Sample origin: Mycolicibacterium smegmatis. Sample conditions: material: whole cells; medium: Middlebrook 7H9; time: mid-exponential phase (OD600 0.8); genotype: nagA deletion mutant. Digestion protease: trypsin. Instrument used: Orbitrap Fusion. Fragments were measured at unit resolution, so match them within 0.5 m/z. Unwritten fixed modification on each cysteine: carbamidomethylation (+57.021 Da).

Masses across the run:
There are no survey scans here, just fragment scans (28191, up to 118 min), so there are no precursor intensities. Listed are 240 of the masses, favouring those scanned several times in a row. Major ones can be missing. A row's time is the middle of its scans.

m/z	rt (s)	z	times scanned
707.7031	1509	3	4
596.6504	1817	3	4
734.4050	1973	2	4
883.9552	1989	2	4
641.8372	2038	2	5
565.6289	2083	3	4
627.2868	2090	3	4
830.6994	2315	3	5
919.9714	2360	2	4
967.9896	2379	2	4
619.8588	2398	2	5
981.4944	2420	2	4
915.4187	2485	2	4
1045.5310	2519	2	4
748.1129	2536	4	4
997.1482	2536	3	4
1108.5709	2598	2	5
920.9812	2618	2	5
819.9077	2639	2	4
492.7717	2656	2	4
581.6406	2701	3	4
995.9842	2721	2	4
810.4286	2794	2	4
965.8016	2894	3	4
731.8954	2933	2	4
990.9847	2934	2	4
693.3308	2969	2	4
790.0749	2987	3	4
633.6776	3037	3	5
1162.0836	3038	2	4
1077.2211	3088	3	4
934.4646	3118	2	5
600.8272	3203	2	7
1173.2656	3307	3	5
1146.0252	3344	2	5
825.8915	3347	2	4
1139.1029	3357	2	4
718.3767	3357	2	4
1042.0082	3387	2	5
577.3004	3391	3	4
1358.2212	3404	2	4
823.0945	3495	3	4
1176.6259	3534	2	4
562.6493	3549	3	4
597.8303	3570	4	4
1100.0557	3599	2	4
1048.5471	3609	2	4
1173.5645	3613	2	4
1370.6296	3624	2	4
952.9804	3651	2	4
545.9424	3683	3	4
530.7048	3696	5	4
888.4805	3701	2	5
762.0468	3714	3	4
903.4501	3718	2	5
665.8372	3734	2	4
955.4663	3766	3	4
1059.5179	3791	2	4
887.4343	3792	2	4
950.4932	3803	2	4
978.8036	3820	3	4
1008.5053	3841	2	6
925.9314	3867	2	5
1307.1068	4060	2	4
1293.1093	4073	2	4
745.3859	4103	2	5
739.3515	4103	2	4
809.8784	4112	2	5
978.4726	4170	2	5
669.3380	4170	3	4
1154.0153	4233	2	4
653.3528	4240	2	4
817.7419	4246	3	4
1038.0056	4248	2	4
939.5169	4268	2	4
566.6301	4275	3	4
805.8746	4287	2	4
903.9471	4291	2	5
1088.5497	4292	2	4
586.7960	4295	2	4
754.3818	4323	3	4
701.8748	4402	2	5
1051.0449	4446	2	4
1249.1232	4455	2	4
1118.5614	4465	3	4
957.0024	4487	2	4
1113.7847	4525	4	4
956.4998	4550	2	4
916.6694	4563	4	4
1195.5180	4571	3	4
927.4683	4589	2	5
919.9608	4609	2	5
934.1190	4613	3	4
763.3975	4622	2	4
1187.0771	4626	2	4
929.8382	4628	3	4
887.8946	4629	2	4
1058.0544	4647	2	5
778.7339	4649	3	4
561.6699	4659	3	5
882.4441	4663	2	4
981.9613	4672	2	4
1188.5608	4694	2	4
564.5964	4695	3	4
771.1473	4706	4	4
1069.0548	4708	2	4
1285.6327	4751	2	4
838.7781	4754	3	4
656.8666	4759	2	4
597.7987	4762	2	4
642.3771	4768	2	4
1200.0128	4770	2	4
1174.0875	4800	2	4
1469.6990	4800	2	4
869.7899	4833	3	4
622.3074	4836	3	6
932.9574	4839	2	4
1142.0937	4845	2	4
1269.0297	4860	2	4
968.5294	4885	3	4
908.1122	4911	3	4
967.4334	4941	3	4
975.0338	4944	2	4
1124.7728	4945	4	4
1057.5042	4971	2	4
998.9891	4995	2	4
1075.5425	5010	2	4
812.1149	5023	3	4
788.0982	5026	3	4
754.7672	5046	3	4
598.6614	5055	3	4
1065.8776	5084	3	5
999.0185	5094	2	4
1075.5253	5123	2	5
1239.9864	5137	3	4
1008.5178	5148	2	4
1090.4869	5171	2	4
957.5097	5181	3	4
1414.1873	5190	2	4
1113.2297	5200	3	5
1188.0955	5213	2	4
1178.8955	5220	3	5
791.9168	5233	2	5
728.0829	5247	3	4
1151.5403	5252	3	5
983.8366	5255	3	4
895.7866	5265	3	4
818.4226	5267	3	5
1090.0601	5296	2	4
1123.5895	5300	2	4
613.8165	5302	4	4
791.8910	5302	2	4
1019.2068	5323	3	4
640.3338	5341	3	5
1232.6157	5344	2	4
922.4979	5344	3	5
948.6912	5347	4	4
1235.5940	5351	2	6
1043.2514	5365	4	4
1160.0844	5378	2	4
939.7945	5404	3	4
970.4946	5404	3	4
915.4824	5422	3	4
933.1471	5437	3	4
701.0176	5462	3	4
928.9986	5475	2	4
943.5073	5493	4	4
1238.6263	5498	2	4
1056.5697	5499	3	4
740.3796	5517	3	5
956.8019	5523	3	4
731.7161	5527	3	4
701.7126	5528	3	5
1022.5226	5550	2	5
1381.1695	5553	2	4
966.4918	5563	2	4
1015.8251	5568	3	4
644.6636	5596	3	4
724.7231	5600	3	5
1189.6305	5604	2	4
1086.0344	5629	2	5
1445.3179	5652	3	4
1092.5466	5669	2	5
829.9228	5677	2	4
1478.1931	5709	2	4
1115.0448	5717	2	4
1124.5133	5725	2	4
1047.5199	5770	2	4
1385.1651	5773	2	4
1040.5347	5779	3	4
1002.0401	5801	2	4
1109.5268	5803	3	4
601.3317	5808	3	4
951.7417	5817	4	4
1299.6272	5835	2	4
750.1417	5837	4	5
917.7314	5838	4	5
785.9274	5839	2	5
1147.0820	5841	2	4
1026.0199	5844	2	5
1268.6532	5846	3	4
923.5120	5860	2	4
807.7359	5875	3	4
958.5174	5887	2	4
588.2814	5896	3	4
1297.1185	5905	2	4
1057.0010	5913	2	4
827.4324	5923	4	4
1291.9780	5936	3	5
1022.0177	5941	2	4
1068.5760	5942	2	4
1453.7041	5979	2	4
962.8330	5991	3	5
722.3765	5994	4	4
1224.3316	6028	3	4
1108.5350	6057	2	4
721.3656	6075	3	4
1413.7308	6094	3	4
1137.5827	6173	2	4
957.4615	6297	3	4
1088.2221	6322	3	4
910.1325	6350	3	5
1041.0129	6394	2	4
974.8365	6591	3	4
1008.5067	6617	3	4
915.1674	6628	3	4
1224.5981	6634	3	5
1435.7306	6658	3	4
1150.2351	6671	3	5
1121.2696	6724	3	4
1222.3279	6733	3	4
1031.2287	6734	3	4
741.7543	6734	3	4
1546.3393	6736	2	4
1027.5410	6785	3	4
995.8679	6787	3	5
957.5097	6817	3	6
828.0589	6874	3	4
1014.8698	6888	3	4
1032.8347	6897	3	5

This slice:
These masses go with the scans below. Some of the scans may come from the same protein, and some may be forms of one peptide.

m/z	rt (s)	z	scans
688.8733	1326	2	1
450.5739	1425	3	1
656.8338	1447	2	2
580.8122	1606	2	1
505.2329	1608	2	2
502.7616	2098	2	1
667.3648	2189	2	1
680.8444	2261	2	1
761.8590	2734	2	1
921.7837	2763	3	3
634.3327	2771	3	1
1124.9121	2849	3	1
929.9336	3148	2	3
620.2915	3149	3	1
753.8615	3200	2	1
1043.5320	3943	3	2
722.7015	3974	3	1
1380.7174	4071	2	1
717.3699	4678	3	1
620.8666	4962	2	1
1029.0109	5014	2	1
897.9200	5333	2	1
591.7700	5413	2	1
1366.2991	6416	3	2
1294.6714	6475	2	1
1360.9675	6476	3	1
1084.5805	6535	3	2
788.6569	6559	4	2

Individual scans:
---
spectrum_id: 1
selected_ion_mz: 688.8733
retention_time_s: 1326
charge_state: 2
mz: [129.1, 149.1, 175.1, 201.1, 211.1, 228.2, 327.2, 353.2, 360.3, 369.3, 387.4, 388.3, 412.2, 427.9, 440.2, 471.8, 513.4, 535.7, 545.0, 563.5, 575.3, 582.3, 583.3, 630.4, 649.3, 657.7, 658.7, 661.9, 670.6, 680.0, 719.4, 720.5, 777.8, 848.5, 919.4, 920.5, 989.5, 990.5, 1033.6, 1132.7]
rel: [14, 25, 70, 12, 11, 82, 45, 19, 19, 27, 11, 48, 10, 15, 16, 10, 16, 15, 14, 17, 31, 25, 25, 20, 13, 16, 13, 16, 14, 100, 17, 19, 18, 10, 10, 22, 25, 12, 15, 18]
Candidate: VQVLAEHPDGRR (confident)
Peaks accounted for: y(1) = 175.1; b(2)-NH3 = 211.1; b(2) = 228.2; b(3) = 327.2; y(6)++ = 369.3; y(3) = 388.3; a(4) = 412.2; b(4) = 440.2; y(10)++ = 575.3; y(5)-H2O = 582.3; y(11)-H2O++ = 630.4; p-H2O++ = 680.0; y(6)-H2O = 719.4; y(6)-NH3 = 720.5; y(7)-H2O = 848.5; y(8)-H2O = 919.4; y(8)-NH3 = 920.5; b(9) = 989.5; b(9) M+1 = 990.5; y(9)-NH3 = 1033.6; y(10)-NH3 = 1132.7

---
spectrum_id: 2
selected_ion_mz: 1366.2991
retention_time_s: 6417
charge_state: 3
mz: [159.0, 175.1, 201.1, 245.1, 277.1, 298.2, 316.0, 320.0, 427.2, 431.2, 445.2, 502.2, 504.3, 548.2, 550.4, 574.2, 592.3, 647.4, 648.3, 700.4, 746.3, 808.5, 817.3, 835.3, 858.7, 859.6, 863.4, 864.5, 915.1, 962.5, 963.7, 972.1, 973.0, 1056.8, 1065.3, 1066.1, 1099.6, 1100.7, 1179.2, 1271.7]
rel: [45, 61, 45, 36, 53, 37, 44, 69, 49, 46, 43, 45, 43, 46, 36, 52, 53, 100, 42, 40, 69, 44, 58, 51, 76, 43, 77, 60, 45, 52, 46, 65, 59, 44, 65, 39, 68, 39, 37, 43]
Candidate: EDAEM[+15.9949]GDALFGTTDSWLLWNLTGGTSGGVHVTDVTNASR (fairly confident)
Peaks accounted for: immonium W = 159.0; y(1) = 175.1; b(2) = 245.1; b(3)-H2O = 298.2; b(3) = 316.0; b(4)-H2O = 427.2; b(4) = 445.2; y(5) = 548.2; y(10)++ = 550.4; b(5)-H2O = 574.2; b(5) = 592.3; y(6) = 647.4; y(6) M+1 = 648.3; y(14)++ = 700.4; b(7)-H2O = 746.3; b(8) = 835.3; y(8) = 863.4; y(19)++ = 915.1; y(9) = 962.5; y(20)++ = 972.1; y(21)++ = 1065.3; y(10) = 1099.6; y(10) M+1 = 1100.7

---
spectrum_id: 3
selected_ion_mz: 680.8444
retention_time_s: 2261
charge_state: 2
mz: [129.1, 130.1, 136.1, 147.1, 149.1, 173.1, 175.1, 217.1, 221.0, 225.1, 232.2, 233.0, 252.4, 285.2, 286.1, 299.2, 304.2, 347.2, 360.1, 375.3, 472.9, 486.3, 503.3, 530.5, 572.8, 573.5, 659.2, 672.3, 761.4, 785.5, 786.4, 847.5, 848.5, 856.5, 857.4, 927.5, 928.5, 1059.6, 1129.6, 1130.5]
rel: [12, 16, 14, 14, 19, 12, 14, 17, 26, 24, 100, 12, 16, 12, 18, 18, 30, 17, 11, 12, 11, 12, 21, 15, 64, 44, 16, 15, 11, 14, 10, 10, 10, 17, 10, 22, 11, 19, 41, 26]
Candidate: TDSIAAALDRDGR (confident)
Peaks accounted for: y(1) = 175.1; b(2) = 217.1; y(2) = 232.2; b(3)-H2O = 286.1; b(3) = 304.2; y(3) = 347.2; y(9)++ = 472.9; y(4)-NH3 = 486.3; y(4) = 503.3; y(11)++ = 572.8; y(8)-NH3 = 856.5; y(8)-NH3 M+1 = 857.4; y(9)-NH3 = 927.5; y(9)-NH3 M+1 = 928.5; b(11) = 1129.6; b(11) M+1 = 1130.5

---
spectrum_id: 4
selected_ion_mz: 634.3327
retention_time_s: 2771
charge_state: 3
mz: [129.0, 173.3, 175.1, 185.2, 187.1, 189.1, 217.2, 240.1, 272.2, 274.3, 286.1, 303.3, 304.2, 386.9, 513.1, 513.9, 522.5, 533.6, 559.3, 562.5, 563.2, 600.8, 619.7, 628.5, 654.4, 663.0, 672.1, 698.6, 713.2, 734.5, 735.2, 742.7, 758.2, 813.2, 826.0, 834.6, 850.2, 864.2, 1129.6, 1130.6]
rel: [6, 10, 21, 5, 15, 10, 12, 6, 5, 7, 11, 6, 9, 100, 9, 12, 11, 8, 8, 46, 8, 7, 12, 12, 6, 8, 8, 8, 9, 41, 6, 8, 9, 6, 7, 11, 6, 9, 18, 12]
Relative to scan 3, the neutral mass is about 540.30 Da heavier. Shared peaks include that scan's b(2), b(3), b(11) and y(1).
Candidate: TDSIAAALDRDGRGDVIR (confident)
Peaks accounted for: y(1) = 175.1; a(2) = 189.1; b(2) = 217.2; b(3)-H2O = 286.1; b(3) = 304.2; y(7)++ or y(10)+++ = 386.9; y(9)++ = 522.5; y(15)+++ = 533.6; y(5) or b(6) = 559.3; y(16)+++ = 562.5; y(17)+++ = 600.8; p-H2O+++ = 628.5; y(13)-H2O++ = 698.6; b(15)++ = 758.2; b(17)++ = 864.2; b(11) = 1129.6; b(11) M+1 = 1130.6

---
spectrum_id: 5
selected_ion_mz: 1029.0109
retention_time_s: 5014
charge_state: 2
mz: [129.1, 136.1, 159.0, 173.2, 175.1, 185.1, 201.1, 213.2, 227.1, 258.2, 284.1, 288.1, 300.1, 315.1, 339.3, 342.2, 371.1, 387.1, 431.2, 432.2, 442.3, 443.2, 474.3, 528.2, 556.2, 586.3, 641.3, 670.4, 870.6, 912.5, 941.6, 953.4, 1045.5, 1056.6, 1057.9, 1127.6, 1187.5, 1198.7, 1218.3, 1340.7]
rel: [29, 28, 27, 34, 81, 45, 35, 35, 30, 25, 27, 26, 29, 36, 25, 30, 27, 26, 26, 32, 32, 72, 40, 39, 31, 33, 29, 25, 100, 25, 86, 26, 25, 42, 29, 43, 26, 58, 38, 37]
Candidate: AEGSDLGSAAAADAPGLESVLR (confident)
Peaks accounted for: a(2) = 173.2; y(1) = 175.1; b(2) = 201.1; b(3) = 258.2; y(2) = 288.1; a(5) = 432.2; y(4) = 474.3; y(5)-NH3 = 586.3; y(8) = 870.6; b(11)-H2O = 912.5; y(9) = 941.6; y(10) = 1056.6; y(11) = 1127.6; b(14) = 1187.5; y(12) = 1198.7; y(14) = 1340.7

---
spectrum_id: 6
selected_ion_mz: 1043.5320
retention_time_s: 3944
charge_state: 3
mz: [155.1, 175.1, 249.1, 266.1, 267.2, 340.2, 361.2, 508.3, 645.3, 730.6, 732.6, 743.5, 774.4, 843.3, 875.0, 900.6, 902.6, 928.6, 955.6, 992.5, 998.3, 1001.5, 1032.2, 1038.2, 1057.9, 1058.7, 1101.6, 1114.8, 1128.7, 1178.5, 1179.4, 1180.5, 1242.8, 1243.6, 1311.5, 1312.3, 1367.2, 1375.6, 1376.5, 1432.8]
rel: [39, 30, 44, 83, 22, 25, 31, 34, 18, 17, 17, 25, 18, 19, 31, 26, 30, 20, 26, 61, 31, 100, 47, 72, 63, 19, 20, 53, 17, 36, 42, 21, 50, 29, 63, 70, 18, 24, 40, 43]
Candidate: HQLEHEQILPRPGWVEHNPVEIWER (confident)
Peaks accounted for: y(1) = 175.1; b(2)-NH3 = 249.1; b(2) = 266.1; b(3)-H2O = 361.2; b(4) or b(8)++ = 508.3; b(5) = 645.3; y(5) = 732.6; y(18)+++ = 743.5; b(6) = 774.4; y(7) = 928.6; y(23)+++ = 955.6; y(17)++ = 1057.9; b(9) = 1128.7; y(19)++ = 1178.5; y(9) = 1179.4; y(9) M+1 = 1180.5; y(20)++ = 1242.8; y(21)++ = 1311.5; y(22)-NH3++ or y(22)-H2O++ = 1367.2; y(22)++ = 1375.6

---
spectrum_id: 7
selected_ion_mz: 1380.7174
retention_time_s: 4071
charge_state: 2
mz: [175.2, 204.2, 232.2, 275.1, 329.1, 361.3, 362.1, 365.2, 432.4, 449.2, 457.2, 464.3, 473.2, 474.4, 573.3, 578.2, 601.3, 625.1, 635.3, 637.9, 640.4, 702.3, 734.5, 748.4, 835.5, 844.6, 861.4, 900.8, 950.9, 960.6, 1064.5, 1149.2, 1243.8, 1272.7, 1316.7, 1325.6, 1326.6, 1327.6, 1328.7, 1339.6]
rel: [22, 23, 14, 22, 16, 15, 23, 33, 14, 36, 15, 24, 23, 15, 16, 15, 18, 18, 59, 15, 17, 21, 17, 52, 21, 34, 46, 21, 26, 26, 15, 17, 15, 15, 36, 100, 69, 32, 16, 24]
Candidate: INHVHTGGNSSGIVDGAALVLIGSESAGK (confident)
Peaks accounted for: y(2) = 204.2; y(3) = 275.1; y(4) = 362.1; b(3) = 365.2; b(4) = 464.3; y(5)-H2O = 473.2; a(5) = 573.3; y(6) = 578.2; b(5) = 601.3; y(7) = 635.3; b(6) = 702.3; y(8) = 748.4; b(18)++ = 844.6; y(9) = 861.4; y(10) = 960.6; y(25)++ = 1149.2; b(26)++ = 1243.8; y(14) = 1272.7

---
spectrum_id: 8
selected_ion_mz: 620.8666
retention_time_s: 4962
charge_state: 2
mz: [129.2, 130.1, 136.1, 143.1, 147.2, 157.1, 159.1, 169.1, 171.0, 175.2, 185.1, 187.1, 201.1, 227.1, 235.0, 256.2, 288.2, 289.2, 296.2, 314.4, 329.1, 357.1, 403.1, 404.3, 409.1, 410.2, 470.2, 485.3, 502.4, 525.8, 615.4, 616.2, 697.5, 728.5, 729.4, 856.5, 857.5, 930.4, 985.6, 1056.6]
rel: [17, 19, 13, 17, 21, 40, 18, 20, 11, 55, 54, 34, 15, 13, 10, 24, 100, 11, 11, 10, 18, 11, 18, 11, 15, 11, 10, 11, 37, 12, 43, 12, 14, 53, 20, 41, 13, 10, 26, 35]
Candidate: LAAEQLIVDLR (confident)
Peaks accounted for: a(2) = 157.1; y(1) = 175.2; b(2) = 185.1; b(3) = 256.2; y(2) = 288.2; a(4) = 357.1; y(3) = 403.1; y(4)-NH3 or a(5) = 485.3; y(4) = 502.4; y(5) = 615.4; y(5) M+1 = 616.2; y(6) = 728.5; y(6) M+1 = 729.4; y(7) = 856.5; y(7) M+1 = 857.5; y(8) = 985.6; y(9) = 1056.6

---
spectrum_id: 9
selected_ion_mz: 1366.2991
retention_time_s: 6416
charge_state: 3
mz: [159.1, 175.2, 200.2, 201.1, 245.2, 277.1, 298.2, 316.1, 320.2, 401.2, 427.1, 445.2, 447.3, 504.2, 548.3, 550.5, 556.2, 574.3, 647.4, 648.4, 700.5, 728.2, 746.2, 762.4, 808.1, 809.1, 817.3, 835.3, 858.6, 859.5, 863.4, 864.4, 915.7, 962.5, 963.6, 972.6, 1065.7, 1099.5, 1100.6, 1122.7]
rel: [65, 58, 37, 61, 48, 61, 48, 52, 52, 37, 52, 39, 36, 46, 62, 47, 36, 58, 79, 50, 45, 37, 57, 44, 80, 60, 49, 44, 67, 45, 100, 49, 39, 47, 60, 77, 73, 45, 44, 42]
The same precursor as scan 2 and at about the same time. Recurring here: that scan's b(8), y(1), y(5), y(6), y(8), y(9), y(10) and y(14)++.
Candidate: EDAEM[+15.9949]GDALFGTTDSWLLWNLTGGTSGGVHVTDVTNASR (fairly confident)
Peaks accounted for: immonium W = 159.1; y(1) = 175.2; b(2) = 245.2; b(3)-H2O = 298.2; b(3) = 316.1; b(4)-H2O = 427.1; b(4) = 445.2; y(4) = 447.3; y(5) = 548.3; y(6) = 647.4; y(14)++ = 700.5; b(7)-H2O = 746.2; y(7) = 762.4; y(17)++ = 808.1; b(8)-H2O = 817.3; b(8) = 835.3; y(18)++ = 858.6; y(8) = 863.4; y(8) M+1 = 864.4; y(9) = 962.5; y(10) = 1099.5

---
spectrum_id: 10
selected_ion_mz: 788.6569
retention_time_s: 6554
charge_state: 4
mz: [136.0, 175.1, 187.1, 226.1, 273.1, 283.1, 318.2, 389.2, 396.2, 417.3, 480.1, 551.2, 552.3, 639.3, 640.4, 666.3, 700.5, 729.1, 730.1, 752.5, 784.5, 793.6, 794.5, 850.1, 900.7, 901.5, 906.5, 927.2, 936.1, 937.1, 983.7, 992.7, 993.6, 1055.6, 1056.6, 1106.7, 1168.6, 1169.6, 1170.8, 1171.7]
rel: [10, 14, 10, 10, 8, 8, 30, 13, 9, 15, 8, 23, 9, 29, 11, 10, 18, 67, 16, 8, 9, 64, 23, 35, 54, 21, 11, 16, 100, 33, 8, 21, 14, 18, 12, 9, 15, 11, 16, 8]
Candidate: IGFVPQGIGADLIATIEGFSREDVDAYAAR (confident)
Peaks accounted for: immonium Y = 136.0; y(1) = 175.1; b(3) = 318.2; b(4) = 417.3; y(4) = 480.1; y(5) = 551.2; y(5) M+1 = 552.3; y(6) = 666.3; y(12)++ = 700.5; y(13)++ = 729.1; y(14)++ = 793.6; y(15)++ = 850.1; y(16)++ = 900.7; y(17)-H2O++ = 927.2; y(17)++ = 936.1; y(18)-H2O++ = 983.7; y(18)++ = 992.7; b(11) = 1055.6; b(11) M+1 = 1056.6; y(20)++ = 1106.7; b(12) = 1168.6; b(12) M+1 = 1169.6; y(22)++ = 1170.8

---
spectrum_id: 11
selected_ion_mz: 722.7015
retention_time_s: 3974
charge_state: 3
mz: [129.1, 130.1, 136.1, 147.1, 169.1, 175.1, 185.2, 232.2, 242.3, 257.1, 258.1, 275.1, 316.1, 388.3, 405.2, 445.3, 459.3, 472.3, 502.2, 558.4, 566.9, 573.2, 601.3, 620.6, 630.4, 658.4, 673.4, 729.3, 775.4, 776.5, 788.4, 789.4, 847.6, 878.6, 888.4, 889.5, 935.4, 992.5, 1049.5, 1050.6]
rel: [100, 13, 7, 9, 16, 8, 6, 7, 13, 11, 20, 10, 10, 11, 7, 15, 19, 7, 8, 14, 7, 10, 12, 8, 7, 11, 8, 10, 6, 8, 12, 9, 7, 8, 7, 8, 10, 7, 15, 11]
Candidate: LKPAFEGVGAM[+15.9949]GGFDDVALQK (confident)
Peaks accounted for: y(1)-H2O = 129.1; y(1) = 147.1; b(2) = 242.3; y(2)-H2O = 257.1; y(2)-NH3 = 258.1; y(2) = 275.1; y(3) = 388.3; y(4) = 459.3; y(5) = 558.4; a(6) = 658.4; y(6) = 673.4; y(7) = 788.4; y(8) = 935.4; y(9) = 992.5; y(10) = 1049.5; y(10) M+1 = 1050.6

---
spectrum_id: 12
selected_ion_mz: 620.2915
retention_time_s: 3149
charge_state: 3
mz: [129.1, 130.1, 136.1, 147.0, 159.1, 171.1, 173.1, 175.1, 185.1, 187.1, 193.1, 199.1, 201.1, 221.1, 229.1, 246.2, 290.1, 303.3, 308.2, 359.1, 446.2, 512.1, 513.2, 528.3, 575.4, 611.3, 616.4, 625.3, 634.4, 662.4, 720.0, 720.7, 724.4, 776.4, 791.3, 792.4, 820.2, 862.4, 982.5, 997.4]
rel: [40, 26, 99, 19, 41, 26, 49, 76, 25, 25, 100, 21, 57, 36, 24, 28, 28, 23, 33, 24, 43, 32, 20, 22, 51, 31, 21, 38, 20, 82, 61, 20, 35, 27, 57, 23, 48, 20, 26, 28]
Candidate: DQMHVIDSAAESESLAR (confident)
Peaks accounted for: y(1) = 175.1; y(2)-NH3 = 229.1; y(2) = 246.2; y(3) = 359.1; y(4) = 446.2; b(4) = 512.1; y(5) = 575.4; b(5) = 611.3; y(12)++ = 625.3; y(6) = 662.4; b(6) = 724.4; y(7) = 791.3; y(7) M+1 = 792.4; y(8) = 862.4; b(9) = 997.4

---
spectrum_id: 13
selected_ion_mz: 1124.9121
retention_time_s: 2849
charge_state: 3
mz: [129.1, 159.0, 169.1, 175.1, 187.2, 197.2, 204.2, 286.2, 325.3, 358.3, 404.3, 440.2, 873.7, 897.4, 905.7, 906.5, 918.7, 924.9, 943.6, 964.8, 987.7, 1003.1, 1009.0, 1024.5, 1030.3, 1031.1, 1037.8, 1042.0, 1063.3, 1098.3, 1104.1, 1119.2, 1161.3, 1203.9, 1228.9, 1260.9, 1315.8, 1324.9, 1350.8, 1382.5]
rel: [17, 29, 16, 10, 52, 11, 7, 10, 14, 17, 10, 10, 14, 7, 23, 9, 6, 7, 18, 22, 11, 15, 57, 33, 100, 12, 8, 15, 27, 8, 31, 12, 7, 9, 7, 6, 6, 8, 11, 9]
Candidate: SVVPVKDQNGLVVLDHDEHM[+15.9949]RPGTTVESLGK (fairly confident)
Peaks accounted for: y(1)-H2O = 129.1; a(2) or y(3)++ = 159.0; b(2)-H2O = 169.1; b(2) = 187.2; y(2) = 204.2; b(3) = 286.2; y(4) = 404.3; y(16)++ = 905.7; y(26)+++ or b(18)-NH3++ = 964.8; b(10) = 1024.5; y(28)+++ = 1030.3; b(19)++ = 1042.0; y(29)+++ = 1063.3; y(22)++ = 1203.9; y(23)++ = 1260.9; y(24)-H2O++ = 1315.8; y(24)++ = 1324.9; y(25)++ = 1382.5

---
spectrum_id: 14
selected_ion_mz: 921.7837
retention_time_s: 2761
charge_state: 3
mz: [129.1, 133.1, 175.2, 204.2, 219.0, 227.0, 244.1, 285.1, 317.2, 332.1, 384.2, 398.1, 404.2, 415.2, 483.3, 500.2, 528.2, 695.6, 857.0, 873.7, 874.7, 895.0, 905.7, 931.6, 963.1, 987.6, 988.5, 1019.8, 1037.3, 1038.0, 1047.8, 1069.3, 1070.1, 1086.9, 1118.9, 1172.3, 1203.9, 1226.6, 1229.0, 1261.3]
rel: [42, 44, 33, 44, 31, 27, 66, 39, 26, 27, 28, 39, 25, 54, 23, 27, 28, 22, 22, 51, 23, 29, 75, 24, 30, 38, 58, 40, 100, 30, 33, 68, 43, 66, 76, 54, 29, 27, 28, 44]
Against scan 13, the neutral mass is about 609.39 Da lighter. The peaks in common include scan 13's y(2), y(4), y(16)++ and y(22)++. Moved by the same mass, divided by the ion's charge: scan 13's b(10) to 415.2 (b(4) here), y(24)++ to 1019.8 (y(18)++ here).
Candidate: DQNGLVVLDHDEHM[+15.9949]RPGTTVESLGK (confident)
Peaks accounted for: y(1)-H2O = 129.1; y(2) = 204.2; b(2)-NH3 = 227.0; b(2) = 244.1; y(3) = 317.2; y(4) = 404.2; b(4) = 415.2; a(5) = 500.2; b(5) = 528.2; y(16)++ = 905.7; y(17)++ = 963.1; y(10) = 988.5; y(18)++ = 1019.8; y(19)++ = 1069.3; y(20)++ = 1118.9; y(22)++ = 1203.9

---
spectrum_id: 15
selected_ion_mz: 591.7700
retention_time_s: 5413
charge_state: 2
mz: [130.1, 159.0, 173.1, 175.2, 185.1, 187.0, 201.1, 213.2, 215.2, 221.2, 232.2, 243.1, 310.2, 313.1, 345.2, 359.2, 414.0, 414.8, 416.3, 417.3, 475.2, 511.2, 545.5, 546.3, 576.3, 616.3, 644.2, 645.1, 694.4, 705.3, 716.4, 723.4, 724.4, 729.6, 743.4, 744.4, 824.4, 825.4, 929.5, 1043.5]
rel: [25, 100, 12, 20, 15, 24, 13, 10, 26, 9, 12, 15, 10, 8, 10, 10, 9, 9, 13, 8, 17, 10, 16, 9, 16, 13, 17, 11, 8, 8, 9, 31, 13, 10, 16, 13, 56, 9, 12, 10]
Candidate: DGWTFTGWGR (confident)
Peaks accounted for: immonium W = 159.0; b(2) = 173.1; y(1) = 175.2; y(2)-NH3 = 215.2; y(2) = 232.2; b(3) = 359.2; y(4) = 475.2; y(5) = 576.3; y(6) = 723.4; y(6) M+1 = 724.4; y(7) = 824.4; y(7) M+1 = 825.4

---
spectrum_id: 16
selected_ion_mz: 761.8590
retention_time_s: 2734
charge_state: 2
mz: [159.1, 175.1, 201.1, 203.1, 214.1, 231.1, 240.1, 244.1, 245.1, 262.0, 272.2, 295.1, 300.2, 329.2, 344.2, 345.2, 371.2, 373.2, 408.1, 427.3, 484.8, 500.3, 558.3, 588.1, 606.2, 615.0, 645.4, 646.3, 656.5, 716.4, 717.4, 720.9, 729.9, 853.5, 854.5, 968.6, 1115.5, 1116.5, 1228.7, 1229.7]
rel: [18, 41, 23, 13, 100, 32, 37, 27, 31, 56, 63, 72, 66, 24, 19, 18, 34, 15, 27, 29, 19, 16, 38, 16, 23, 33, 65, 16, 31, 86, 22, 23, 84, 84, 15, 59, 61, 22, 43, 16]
Candidate: FM[+15.9949]IFDHAGNEVAR (confident)
Peaks accounted for: y(1) = 175.1; b(2) = 295.1; b(3) = 408.1; y(8)++ = 427.3; y(9)++ = 484.8; y(10)++ = 558.3; y(5) = 588.1; y(11)++ = 615.0; y(6) = 645.4; y(6) M+1 = 646.3; y(7) = 716.4; y(7) M+1 = 717.4; y(8) = 853.5; y(8) M+1 = 854.5; y(9) = 968.6; y(10) = 1115.5; y(10) M+1 = 1116.5; y(11) = 1228.7; y(11) M+1 = 1229.7

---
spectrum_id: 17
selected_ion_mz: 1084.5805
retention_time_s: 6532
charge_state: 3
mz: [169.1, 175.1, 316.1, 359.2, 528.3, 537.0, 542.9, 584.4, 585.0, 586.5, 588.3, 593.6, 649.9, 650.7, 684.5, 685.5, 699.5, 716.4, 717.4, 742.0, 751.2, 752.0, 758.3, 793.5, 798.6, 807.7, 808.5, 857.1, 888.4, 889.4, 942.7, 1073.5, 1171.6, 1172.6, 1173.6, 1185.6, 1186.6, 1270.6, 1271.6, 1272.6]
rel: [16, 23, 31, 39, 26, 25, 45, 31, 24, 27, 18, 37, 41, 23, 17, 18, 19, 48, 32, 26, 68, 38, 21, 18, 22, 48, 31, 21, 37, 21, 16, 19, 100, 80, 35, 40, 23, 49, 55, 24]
Candidate: VRFPNLDETLISDLVLGVVSPVGDQGGDIAR (confident)
Peaks accounted for: y(1) = 175.1; y(3) = 359.2; b(9)++ = 537.0; y(11)++ = 542.9; y(12)++ = 586.5; y(6) = 588.3; b(10)++ = 593.6; b(11)++ = 649.9; b(12)-H2O++ = 684.5; y(14)++ = 685.5; a(6) = 699.5; y(7) = 716.4; b(13)-H2O++ = 742.0; b(13)++ = 751.2; b(14)++ = 807.7; b(15)++ = 857.1; y(9) = 888.4; y(9) M+1 = 889.4; y(12) = 1171.6; y(12) M+1 = 1172.6; b(10) = 1185.6; b(10) M+1 = 1186.6; y(13) = 1270.6

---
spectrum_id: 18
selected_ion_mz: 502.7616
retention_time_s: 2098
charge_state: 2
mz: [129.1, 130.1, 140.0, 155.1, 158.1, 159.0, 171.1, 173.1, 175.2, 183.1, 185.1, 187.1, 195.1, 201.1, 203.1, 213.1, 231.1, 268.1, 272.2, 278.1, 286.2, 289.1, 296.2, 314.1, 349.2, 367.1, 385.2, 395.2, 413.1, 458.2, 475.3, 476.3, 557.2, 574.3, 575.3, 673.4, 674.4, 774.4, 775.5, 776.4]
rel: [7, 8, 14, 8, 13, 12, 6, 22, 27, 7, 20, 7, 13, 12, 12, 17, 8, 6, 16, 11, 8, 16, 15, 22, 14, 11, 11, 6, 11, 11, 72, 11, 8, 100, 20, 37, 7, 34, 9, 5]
Candidate: ETTVVWNR (confident)
Peaks accounted for: y(1)-NH3 = 158.1; y(1) = 175.2; a(2) = 203.1; b(2)-H2O = 213.1; b(2) = 231.1; y(2)-NH3 = 272.2; y(2) = 289.1; b(3)-H2O = 314.1; y(3)-NH3 = 458.2; y(3) = 475.3; y(3) M+1 = 476.3; y(4) = 574.3; y(4) M+1 = 575.3; y(5) = 673.4; y(5) M+1 = 674.4; y(6) = 774.4; y(6) M+1 = 775.5

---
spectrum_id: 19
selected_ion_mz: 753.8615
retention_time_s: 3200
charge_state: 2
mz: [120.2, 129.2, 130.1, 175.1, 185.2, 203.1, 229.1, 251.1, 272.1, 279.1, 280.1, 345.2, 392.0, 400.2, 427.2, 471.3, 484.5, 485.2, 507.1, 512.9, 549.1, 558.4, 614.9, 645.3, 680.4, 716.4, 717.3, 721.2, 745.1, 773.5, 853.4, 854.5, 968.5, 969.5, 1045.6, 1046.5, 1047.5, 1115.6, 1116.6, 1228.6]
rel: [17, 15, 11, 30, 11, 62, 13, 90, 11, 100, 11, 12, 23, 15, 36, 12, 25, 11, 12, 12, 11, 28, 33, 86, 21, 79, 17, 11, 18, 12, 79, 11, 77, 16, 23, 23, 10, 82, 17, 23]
Compared with scan 16, the neutral mass is about 16.00 Da lighter. Recurring here: scan 16's y(8), y(8)++, y(9), y(9)++, y(10), y(10)++, y(11) and y(11)++. Moved by the same mass: scan 16's b(2) to 279.1.
Candidate: FMIFDHAGNEVAR (confident)
Peaks accounted for: y(1) = 175.1; y(2)-NH3 = 229.1; a(2) = 251.1; b(2) = 279.1; y(3) = 345.2; y(8)++ = 427.2; y(9)++ = 485.2; y(10)++ = 558.4; y(11)++ = 614.9; y(6) = 645.3; y(12)++ = 680.4; y(7) = 716.4; y(7) M+1 = 717.3; p-H2O++ = 745.1; y(8) = 853.4; y(8) M+1 = 854.5; y(9) = 968.5; y(9) M+1 = 969.5; y(10) = 1115.6; y(10) M+1 = 1116.6; y(11) = 1228.6

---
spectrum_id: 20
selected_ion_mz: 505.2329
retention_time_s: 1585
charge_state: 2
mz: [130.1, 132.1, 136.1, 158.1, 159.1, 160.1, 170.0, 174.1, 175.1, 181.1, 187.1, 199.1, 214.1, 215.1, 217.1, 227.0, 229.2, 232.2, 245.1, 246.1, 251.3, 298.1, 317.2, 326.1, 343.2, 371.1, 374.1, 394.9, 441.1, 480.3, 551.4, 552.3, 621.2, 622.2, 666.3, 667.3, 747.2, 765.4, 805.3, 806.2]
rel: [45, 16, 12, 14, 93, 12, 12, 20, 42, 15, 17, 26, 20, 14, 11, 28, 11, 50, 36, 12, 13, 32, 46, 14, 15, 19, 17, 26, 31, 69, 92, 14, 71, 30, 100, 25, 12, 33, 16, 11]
Against scan 10, the neutral mass is about 2142.15 Da lighter. Recurring here: scan 10's y(1), y(4), y(5) and y(6).
Candidate: EDVDAYAAR (confident)
Peaks accounted for: immonium Y = 136.1; y(1)-NH3 = 158.1; y(1) = 175.1; a(2) = 217.1; b(2)-H2O = 227.0; y(2)-NH3 = 229.2; b(2) = 245.1; y(3) = 317.2; b(3)-H2O = 326.1; b(4)-H2O or y(8)++ = 441.1; y(4) = 480.3; y(5) = 551.4; y(5) M+1 = 552.3; y(6) = 666.3; y(6) M+1 = 667.3; y(7) = 765.4

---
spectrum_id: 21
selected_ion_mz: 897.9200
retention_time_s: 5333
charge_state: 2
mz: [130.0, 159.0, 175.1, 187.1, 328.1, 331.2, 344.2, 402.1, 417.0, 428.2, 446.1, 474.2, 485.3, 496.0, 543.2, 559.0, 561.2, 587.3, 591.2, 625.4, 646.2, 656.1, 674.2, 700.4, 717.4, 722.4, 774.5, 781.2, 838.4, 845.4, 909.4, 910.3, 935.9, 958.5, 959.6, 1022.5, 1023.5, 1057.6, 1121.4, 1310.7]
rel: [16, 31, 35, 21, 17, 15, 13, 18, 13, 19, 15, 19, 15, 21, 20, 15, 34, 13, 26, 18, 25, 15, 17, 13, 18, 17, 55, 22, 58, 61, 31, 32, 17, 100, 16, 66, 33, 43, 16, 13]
Candidate: SGWDDLVLAGGVESM[+15.9949]SR (confident)
Peaks accounted for: immonium W = 159.0; y(1) = 175.1; b(3) = 331.2; b(4)-H2O = 428.2; b(4) = 446.1; b(5)-H2O = 543.2; b(5) = 561.2; y(5) = 625.4; a(6) = 646.2; b(6)-H2O = 656.1; b(6) = 674.2; y(7) = 781.2; y(8) = 838.4; y(16)-H2O++ = 845.4; y(9) = 909.4; y(10) = 1022.5; y(10) M+1 = 1023.5; y(11) = 1121.4

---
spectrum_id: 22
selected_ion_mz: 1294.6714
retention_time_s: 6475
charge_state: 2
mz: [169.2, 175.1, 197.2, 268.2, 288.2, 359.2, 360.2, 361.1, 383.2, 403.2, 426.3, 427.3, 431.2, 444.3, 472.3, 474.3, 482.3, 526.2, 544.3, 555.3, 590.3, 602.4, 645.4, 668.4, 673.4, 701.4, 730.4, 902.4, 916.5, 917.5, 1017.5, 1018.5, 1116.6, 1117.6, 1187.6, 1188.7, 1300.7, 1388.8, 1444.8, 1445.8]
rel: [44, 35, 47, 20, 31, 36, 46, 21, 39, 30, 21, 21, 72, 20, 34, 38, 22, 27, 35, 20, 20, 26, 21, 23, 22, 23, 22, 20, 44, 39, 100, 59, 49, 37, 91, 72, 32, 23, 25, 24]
Candidate: LGDDAPVYALEGSIAVTGSAVQWLR (confident)
Peaks accounted for: y(1) = 175.1; b(3)-H2O = 268.2; y(2) = 288.2; a(5) = 444.3; b(5) = 472.3; y(3) = 474.3; y(4) = 602.4; b(7) = 668.4; y(5) = 701.4; b(9) = 902.4; y(8) = 916.5; y(9) = 1017.5; y(9) M+1 = 1018.5; y(10) = 1116.6; y(10) M+1 = 1117.6; y(11) = 1187.6; y(11) M+1 = 1188.7; y(12) = 1300.7; y(14) = 1444.8; y(14) M+1 = 1445.8

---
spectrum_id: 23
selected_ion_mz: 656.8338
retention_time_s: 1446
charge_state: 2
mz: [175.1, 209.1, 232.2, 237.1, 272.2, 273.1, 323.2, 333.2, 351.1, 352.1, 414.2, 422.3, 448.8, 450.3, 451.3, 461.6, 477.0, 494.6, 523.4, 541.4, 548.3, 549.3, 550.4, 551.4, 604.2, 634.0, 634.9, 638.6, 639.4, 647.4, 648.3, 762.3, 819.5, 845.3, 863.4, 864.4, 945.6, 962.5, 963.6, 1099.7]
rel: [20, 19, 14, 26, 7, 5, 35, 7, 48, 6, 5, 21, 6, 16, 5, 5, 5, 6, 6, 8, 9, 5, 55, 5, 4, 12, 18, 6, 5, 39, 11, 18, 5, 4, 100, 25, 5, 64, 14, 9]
Against scan 2, the neutral mass is about 2784.22 Da lighter. Recurring here: that scan's y(1), y(5), y(6), y(8), y(9), y(10) and y(10)++.
Candidate: GGVHVTDVTNASR (confident)
Peaks accounted for: y(1) = 175.1; a(4) = 323.2; b(4) = 351.1; b(4) M+1 = 352.1; a(5) = 422.3; b(5) = 450.3; b(5) M+1 = 451.3; y(10)-H2O++ = 541.4; y(5) = 548.3; y(10)++ = 550.4; y(6) = 647.4; y(7) = 762.3; y(8)-H2O = 845.3; y(8) = 863.4; y(8) M+1 = 864.4; y(9)-NH3 = 945.6; y(9) = 962.5; y(9) M+1 = 963.6; y(10) = 1099.7

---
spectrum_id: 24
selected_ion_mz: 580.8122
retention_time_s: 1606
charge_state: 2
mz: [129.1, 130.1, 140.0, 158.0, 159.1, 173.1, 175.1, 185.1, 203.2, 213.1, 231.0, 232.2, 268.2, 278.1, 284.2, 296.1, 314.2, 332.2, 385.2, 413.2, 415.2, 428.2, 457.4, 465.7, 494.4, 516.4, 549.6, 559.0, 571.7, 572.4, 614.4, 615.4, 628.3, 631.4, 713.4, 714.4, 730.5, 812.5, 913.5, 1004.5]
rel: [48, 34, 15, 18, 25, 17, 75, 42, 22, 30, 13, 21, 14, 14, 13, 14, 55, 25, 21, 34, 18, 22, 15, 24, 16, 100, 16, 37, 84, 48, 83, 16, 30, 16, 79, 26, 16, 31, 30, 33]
Against scan 18, this peptide measures about 156.10 Da heavier. The peaks in common include scan 18's b(2) and y(1). Moved by the same mass: that scan's y(3) to 631.4 (y(4) here), y(4) to 730.5 (y(5) here).
Candidate: ETTVVWNRR (confident)
Peaks accounted for: y(1)-NH3 = 158.0; immonium W = 159.1; y(1) = 175.1; a(2) = 203.2; b(2)-H2O = 213.1; b(2) = 231.0; b(3)-H2O = 314.2; b(3) = 332.2; b(4)-H2O = 413.2; y(6)++ = 415.2; y(3)-NH3 = 428.2; y(7)++ = 465.7; y(8)++ = 516.4; p-H2O++ = 571.7; y(4) = 631.4; y(5) = 730.5; b(7)-H2O or y(6)-NH3 = 812.5; y(7)-NH3 = 913.5

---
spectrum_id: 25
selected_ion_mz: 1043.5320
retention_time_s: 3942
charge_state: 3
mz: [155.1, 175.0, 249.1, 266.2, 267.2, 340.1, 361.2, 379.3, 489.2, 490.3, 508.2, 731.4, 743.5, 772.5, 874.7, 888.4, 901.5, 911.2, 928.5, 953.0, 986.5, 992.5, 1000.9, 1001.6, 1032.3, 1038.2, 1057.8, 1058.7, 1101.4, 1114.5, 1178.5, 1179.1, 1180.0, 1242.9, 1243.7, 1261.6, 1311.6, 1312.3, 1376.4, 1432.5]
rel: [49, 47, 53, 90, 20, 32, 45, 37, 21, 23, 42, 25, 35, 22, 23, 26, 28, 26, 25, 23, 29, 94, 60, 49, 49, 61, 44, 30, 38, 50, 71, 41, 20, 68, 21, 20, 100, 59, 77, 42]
The same precursor as scan 6 and at about the same time. The peaks in common include scan 6's b(2), y(1), y(7), y(17)++, y(19)++ and y(20)++.
Candidate: HQLEHEQILPRPGWVEHNPVEIWER (confident)
Peaks accounted for: y(1) = 175.0; b(2)-NH3 = 249.1; b(2) = 266.2; b(3)-H2O = 361.2; b(3) = 379.3; y(3) = 490.3; b(4) = 508.2; y(14)++ or y(21)+++ = 874.7; b(15)++ = 911.2; y(7) = 928.5; y(15)++ = 953.0; y(16)++ = 1000.9; y(17)++ = 1057.8; b(18)++ = 1101.4; y(18)++ = 1114.5; y(19)++ = 1178.5; y(20)++ = 1242.9; y(23)++ = 1432.5

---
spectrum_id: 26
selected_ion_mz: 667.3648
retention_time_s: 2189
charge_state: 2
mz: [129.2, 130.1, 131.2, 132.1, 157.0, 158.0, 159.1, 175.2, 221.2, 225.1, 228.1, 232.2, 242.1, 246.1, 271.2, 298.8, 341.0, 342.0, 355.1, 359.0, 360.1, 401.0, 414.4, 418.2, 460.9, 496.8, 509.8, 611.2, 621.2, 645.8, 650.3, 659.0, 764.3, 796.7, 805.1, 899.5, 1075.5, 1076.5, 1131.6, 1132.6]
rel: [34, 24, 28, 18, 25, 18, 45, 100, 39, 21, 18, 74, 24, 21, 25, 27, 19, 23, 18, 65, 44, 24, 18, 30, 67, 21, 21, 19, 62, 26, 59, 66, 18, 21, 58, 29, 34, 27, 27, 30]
Candidate: LQGDRETVFLR (confident)
Peaks accounted for: y(1)-H2O = 157.0; y(1) = 175.2; b(2)-NH3 = 225.1; b(2) = 242.1; a(3) or y(2)-NH3 = 271.2; b(7)++ = 401.0; b(4) = 414.4; y(7)++ = 460.9; y(10)++ = 611.2; y(6) = 764.3; b(8) = 899.5; a(10) = 1131.6

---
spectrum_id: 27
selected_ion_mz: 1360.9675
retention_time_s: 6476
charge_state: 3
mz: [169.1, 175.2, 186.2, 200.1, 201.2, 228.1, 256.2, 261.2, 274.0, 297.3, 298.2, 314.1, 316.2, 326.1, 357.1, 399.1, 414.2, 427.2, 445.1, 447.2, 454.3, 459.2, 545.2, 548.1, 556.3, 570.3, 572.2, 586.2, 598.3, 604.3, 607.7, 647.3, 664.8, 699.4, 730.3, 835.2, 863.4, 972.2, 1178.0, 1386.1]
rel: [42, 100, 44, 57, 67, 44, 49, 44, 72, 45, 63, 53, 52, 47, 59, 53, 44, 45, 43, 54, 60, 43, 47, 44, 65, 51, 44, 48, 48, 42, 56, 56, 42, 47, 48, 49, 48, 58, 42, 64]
Relative to scan 2, this peptide measures about 15.99 Da lighter. Recurring here: that scan's b(3), b(4), y(1), y(5), y(6), y(8) and y(20)++.
Candidate: EDAEMGDALFGTTDSWLLWNLTGGTSGGVHVTDVTNASR (tentative)
Peaks accounted for: y(1) = 175.2; b(3) = 316.2; b(4)-H2O = 427.2; b(4) = 445.1; y(4) = 447.2; y(5) = 548.1; y(6) = 647.3; y(8) = 863.4; y(20)++ = 972.2; y(23)++ = 1178.0

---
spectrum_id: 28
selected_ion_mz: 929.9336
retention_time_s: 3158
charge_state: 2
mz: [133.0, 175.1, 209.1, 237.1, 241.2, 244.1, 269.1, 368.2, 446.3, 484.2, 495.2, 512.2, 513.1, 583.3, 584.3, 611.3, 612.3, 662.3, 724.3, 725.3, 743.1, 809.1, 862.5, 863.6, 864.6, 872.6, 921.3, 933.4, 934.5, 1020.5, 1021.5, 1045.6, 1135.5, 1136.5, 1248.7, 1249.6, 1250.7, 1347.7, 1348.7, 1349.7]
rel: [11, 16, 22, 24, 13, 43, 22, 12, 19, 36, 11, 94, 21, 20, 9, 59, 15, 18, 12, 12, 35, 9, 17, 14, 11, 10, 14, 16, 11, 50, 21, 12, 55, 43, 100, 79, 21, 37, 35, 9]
Same neutral mass as scan 12, at another charge and at about the same time. Shared peaks include scan 12's b(4), b(5), b(6), y(1), y(4), y(6) and y(8).
Candidate: DQMHVIDSAAESESLAR (confident)
Peaks accounted for: y(1) = 175.1; b(2) = 244.1; y(4) = 446.3; a(4) = 484.2; b(4)-NH3 = 495.2; b(4) = 512.2; b(4) M+1 = 513.1; a(5) = 583.3; b(5) = 611.3; b(5) M+1 = 612.3; y(6) = 662.3; b(6) = 724.3; y(14)++ = 743.1; y(8) = 862.5; y(16)++ = 872.6; p-H2O++ = 921.3; y(9) = 933.4; y(9) M+1 = 934.5; y(10) = 1020.5; y(10) M+1 = 1021.5; y(11) = 1135.5; y(11) M+1 = 1136.5; y(12) = 1248.7; y(12) M+1 = 1249.6; y(13) = 1347.7; y(13) M+1 = 1348.7

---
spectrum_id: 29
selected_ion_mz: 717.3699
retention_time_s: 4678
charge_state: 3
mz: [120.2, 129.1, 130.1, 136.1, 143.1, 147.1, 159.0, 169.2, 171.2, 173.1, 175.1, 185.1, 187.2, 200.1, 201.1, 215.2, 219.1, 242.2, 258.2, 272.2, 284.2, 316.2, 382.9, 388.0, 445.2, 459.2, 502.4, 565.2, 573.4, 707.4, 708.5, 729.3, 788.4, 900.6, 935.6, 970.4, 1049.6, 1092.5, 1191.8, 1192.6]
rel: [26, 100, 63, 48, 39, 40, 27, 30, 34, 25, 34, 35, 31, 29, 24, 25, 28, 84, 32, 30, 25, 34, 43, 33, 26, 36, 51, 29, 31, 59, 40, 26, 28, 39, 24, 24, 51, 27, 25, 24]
Compared with scan 11, the neutral mass is about 15.99 Da lighter. Recurring here: that scan's b(2), y(1), y(3), y(4), y(7), y(8) and y(10).
Candidate: LKPAFEGVGAMGGFDDVALQK (fairly confident)
Peaks accounted for: immonium F = 120.2; y(1)-H2O = 129.1; y(1) = 147.1; b(2) = 242.2; y(3) = 388.0; y(4) = 459.2; y(7) = 788.4; y(8) = 935.6; b(10) = 970.4; y(10) = 1049.6

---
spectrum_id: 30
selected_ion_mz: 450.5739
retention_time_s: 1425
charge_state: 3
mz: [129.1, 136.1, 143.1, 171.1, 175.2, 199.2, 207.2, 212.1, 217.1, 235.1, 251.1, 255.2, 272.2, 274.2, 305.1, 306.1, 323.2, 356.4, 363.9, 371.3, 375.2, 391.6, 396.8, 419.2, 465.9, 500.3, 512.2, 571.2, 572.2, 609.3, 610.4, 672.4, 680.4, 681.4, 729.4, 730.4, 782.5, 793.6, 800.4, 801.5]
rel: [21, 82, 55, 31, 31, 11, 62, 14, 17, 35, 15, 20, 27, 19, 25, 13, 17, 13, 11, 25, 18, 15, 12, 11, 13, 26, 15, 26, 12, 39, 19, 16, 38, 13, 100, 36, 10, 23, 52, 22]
Candidate: AYANHLAPHSIR (confident)
Peaks accounted for: immonium Y = 136.1; y(1) = 175.2; a(2) = 207.2; b(2)-H2O = 217.1; b(2) = 235.1; b(7)++ = 371.3; y(3) = 375.2; y(8)++ = 465.9; y(4) = 512.2; y(5) = 609.3; y(5) M+1 = 610.4; y(6) = 680.4; y(6) M+1 = 681.4; y(7) = 793.6

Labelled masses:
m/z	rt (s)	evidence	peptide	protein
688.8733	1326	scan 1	VQVLAEHPDGRR	UPF0246 protein (I7G302)
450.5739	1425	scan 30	AYANHLAPHSIR	Short-chain dehydrogenase/reductase SDR (I7FC25)
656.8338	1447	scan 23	GGVHVTDVTNASR	glpK
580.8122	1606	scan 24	ETTVVWNRR	glpK
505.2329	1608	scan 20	EDVDAYAAR	Acetyl-CoA acetyltransferase (A0R466)
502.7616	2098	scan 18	ETTVVWNR	glpK
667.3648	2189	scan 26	LQGDRETVFLR	pcaG
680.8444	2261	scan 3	TDSIAAALDRDGR	glpK
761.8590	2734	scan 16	FM[+15.9949]IFDHAGNEVAR	glpK
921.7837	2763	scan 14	DQNGLVVLDHDEHM[+15.9949]RPGTTVESLGK	Acetyl-CoA acetyltransferase (A0R466)
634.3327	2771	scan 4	TDSIAAALDRDGRGDVIR	glpK
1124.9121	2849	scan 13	SVVPVKDQNGLVVLDHDEHM[+15.9949]RPGTTVESLGK	Acetyl-CoA acetyltransferase (A0R466)
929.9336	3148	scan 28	DQMHVIDSAAESESLAR	glpK
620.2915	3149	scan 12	DQMHVIDSAAESESLAR	glpK
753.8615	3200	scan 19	FMIFDHAGNEVAR	glpK
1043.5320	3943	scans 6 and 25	HQLEHEQILPRPGWVEHNPVEIWER	glpK
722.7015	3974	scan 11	LKPAFEGVGAM[+15.9949]GGFDDVALQK	Acetyl-CoA acetyltransferase (A0R466)
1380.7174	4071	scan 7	INHVHTGGNSSGIVDGAALVLIGSESAGK	Acetyl-CoA acetyltransferase (A0R466)
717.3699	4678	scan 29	LKPAFEGVGAMGGFDDVALQK	Acetyl-CoA acetyltransferase (A0R466)
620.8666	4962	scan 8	LAAEQLIVDLR	UPF0246 protein (I7G302)
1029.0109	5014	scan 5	AEGSDLGSAAAADAPGLESVLR	DUF3027 domain-containing protein (A0R436)
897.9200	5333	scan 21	SGWDDLVLAGGVESM[+15.9949]SR	Acetyl-CoA acetyltransferase (A0R466)
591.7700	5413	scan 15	DGWTFTGWGR	pcaG
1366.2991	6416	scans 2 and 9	EDAEM[+15.9949]GDALFGTTDSWLLWNLTGGTSGGVHVTDVTNASR	glpK
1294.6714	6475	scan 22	LGDDAPVYALEGSIAVTGSAVQWLR	glpK
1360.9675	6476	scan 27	EDAEMGDALFGTTDSWLLWNLTGGTSGGVHVTDVTNASR (uncertain)	glpK, if the peptide is right
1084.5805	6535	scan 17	VRFPNLDETLISDLVLGVVSPVGDQGGDIAR	Acetyl-CoA acetyltransferase (A0R466)
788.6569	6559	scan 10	IGFVPQGIGADLIATIEGFSREDVDAYAAR	Acetyl-CoA acetyltransferase (A0R466)

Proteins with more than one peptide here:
- Scans 1 and 8: 2 peptides of UPF0246 protein (MSMEI_3419, I7G302). These scans cover residues 156-166 and 182-193 of its 248 residues.
- Scans 2, 3, 4, 6, 9, 12, 16, 18, 19, 22, 23, 24, 25 and 28: 10 peptides of Glycerol kinase (glpK, I7FVN6). These scans cover residues 17-54, 83-91, 107-124, 152-190 and 297-338 of its 505 residues. Scan 27 may belong here too.
- Scans 7, 10, 11, 13, 14, 17, 20, 21 and 29: 8 peptides of Acetyl-CoA acetyltransferase (MSMEG_5721, A0R466). These scans cover residues 41-71, 108-124, 144-173, 190-241 and 248-276 of its 403 residues.
- Scans 15 and 26: 2 peptides of Protocatechuate 3,4-dioxygenase, alpha subunit (pcaG, A0QVK1). These scans cover residues 77-86 and 169-179 of its 185 residues.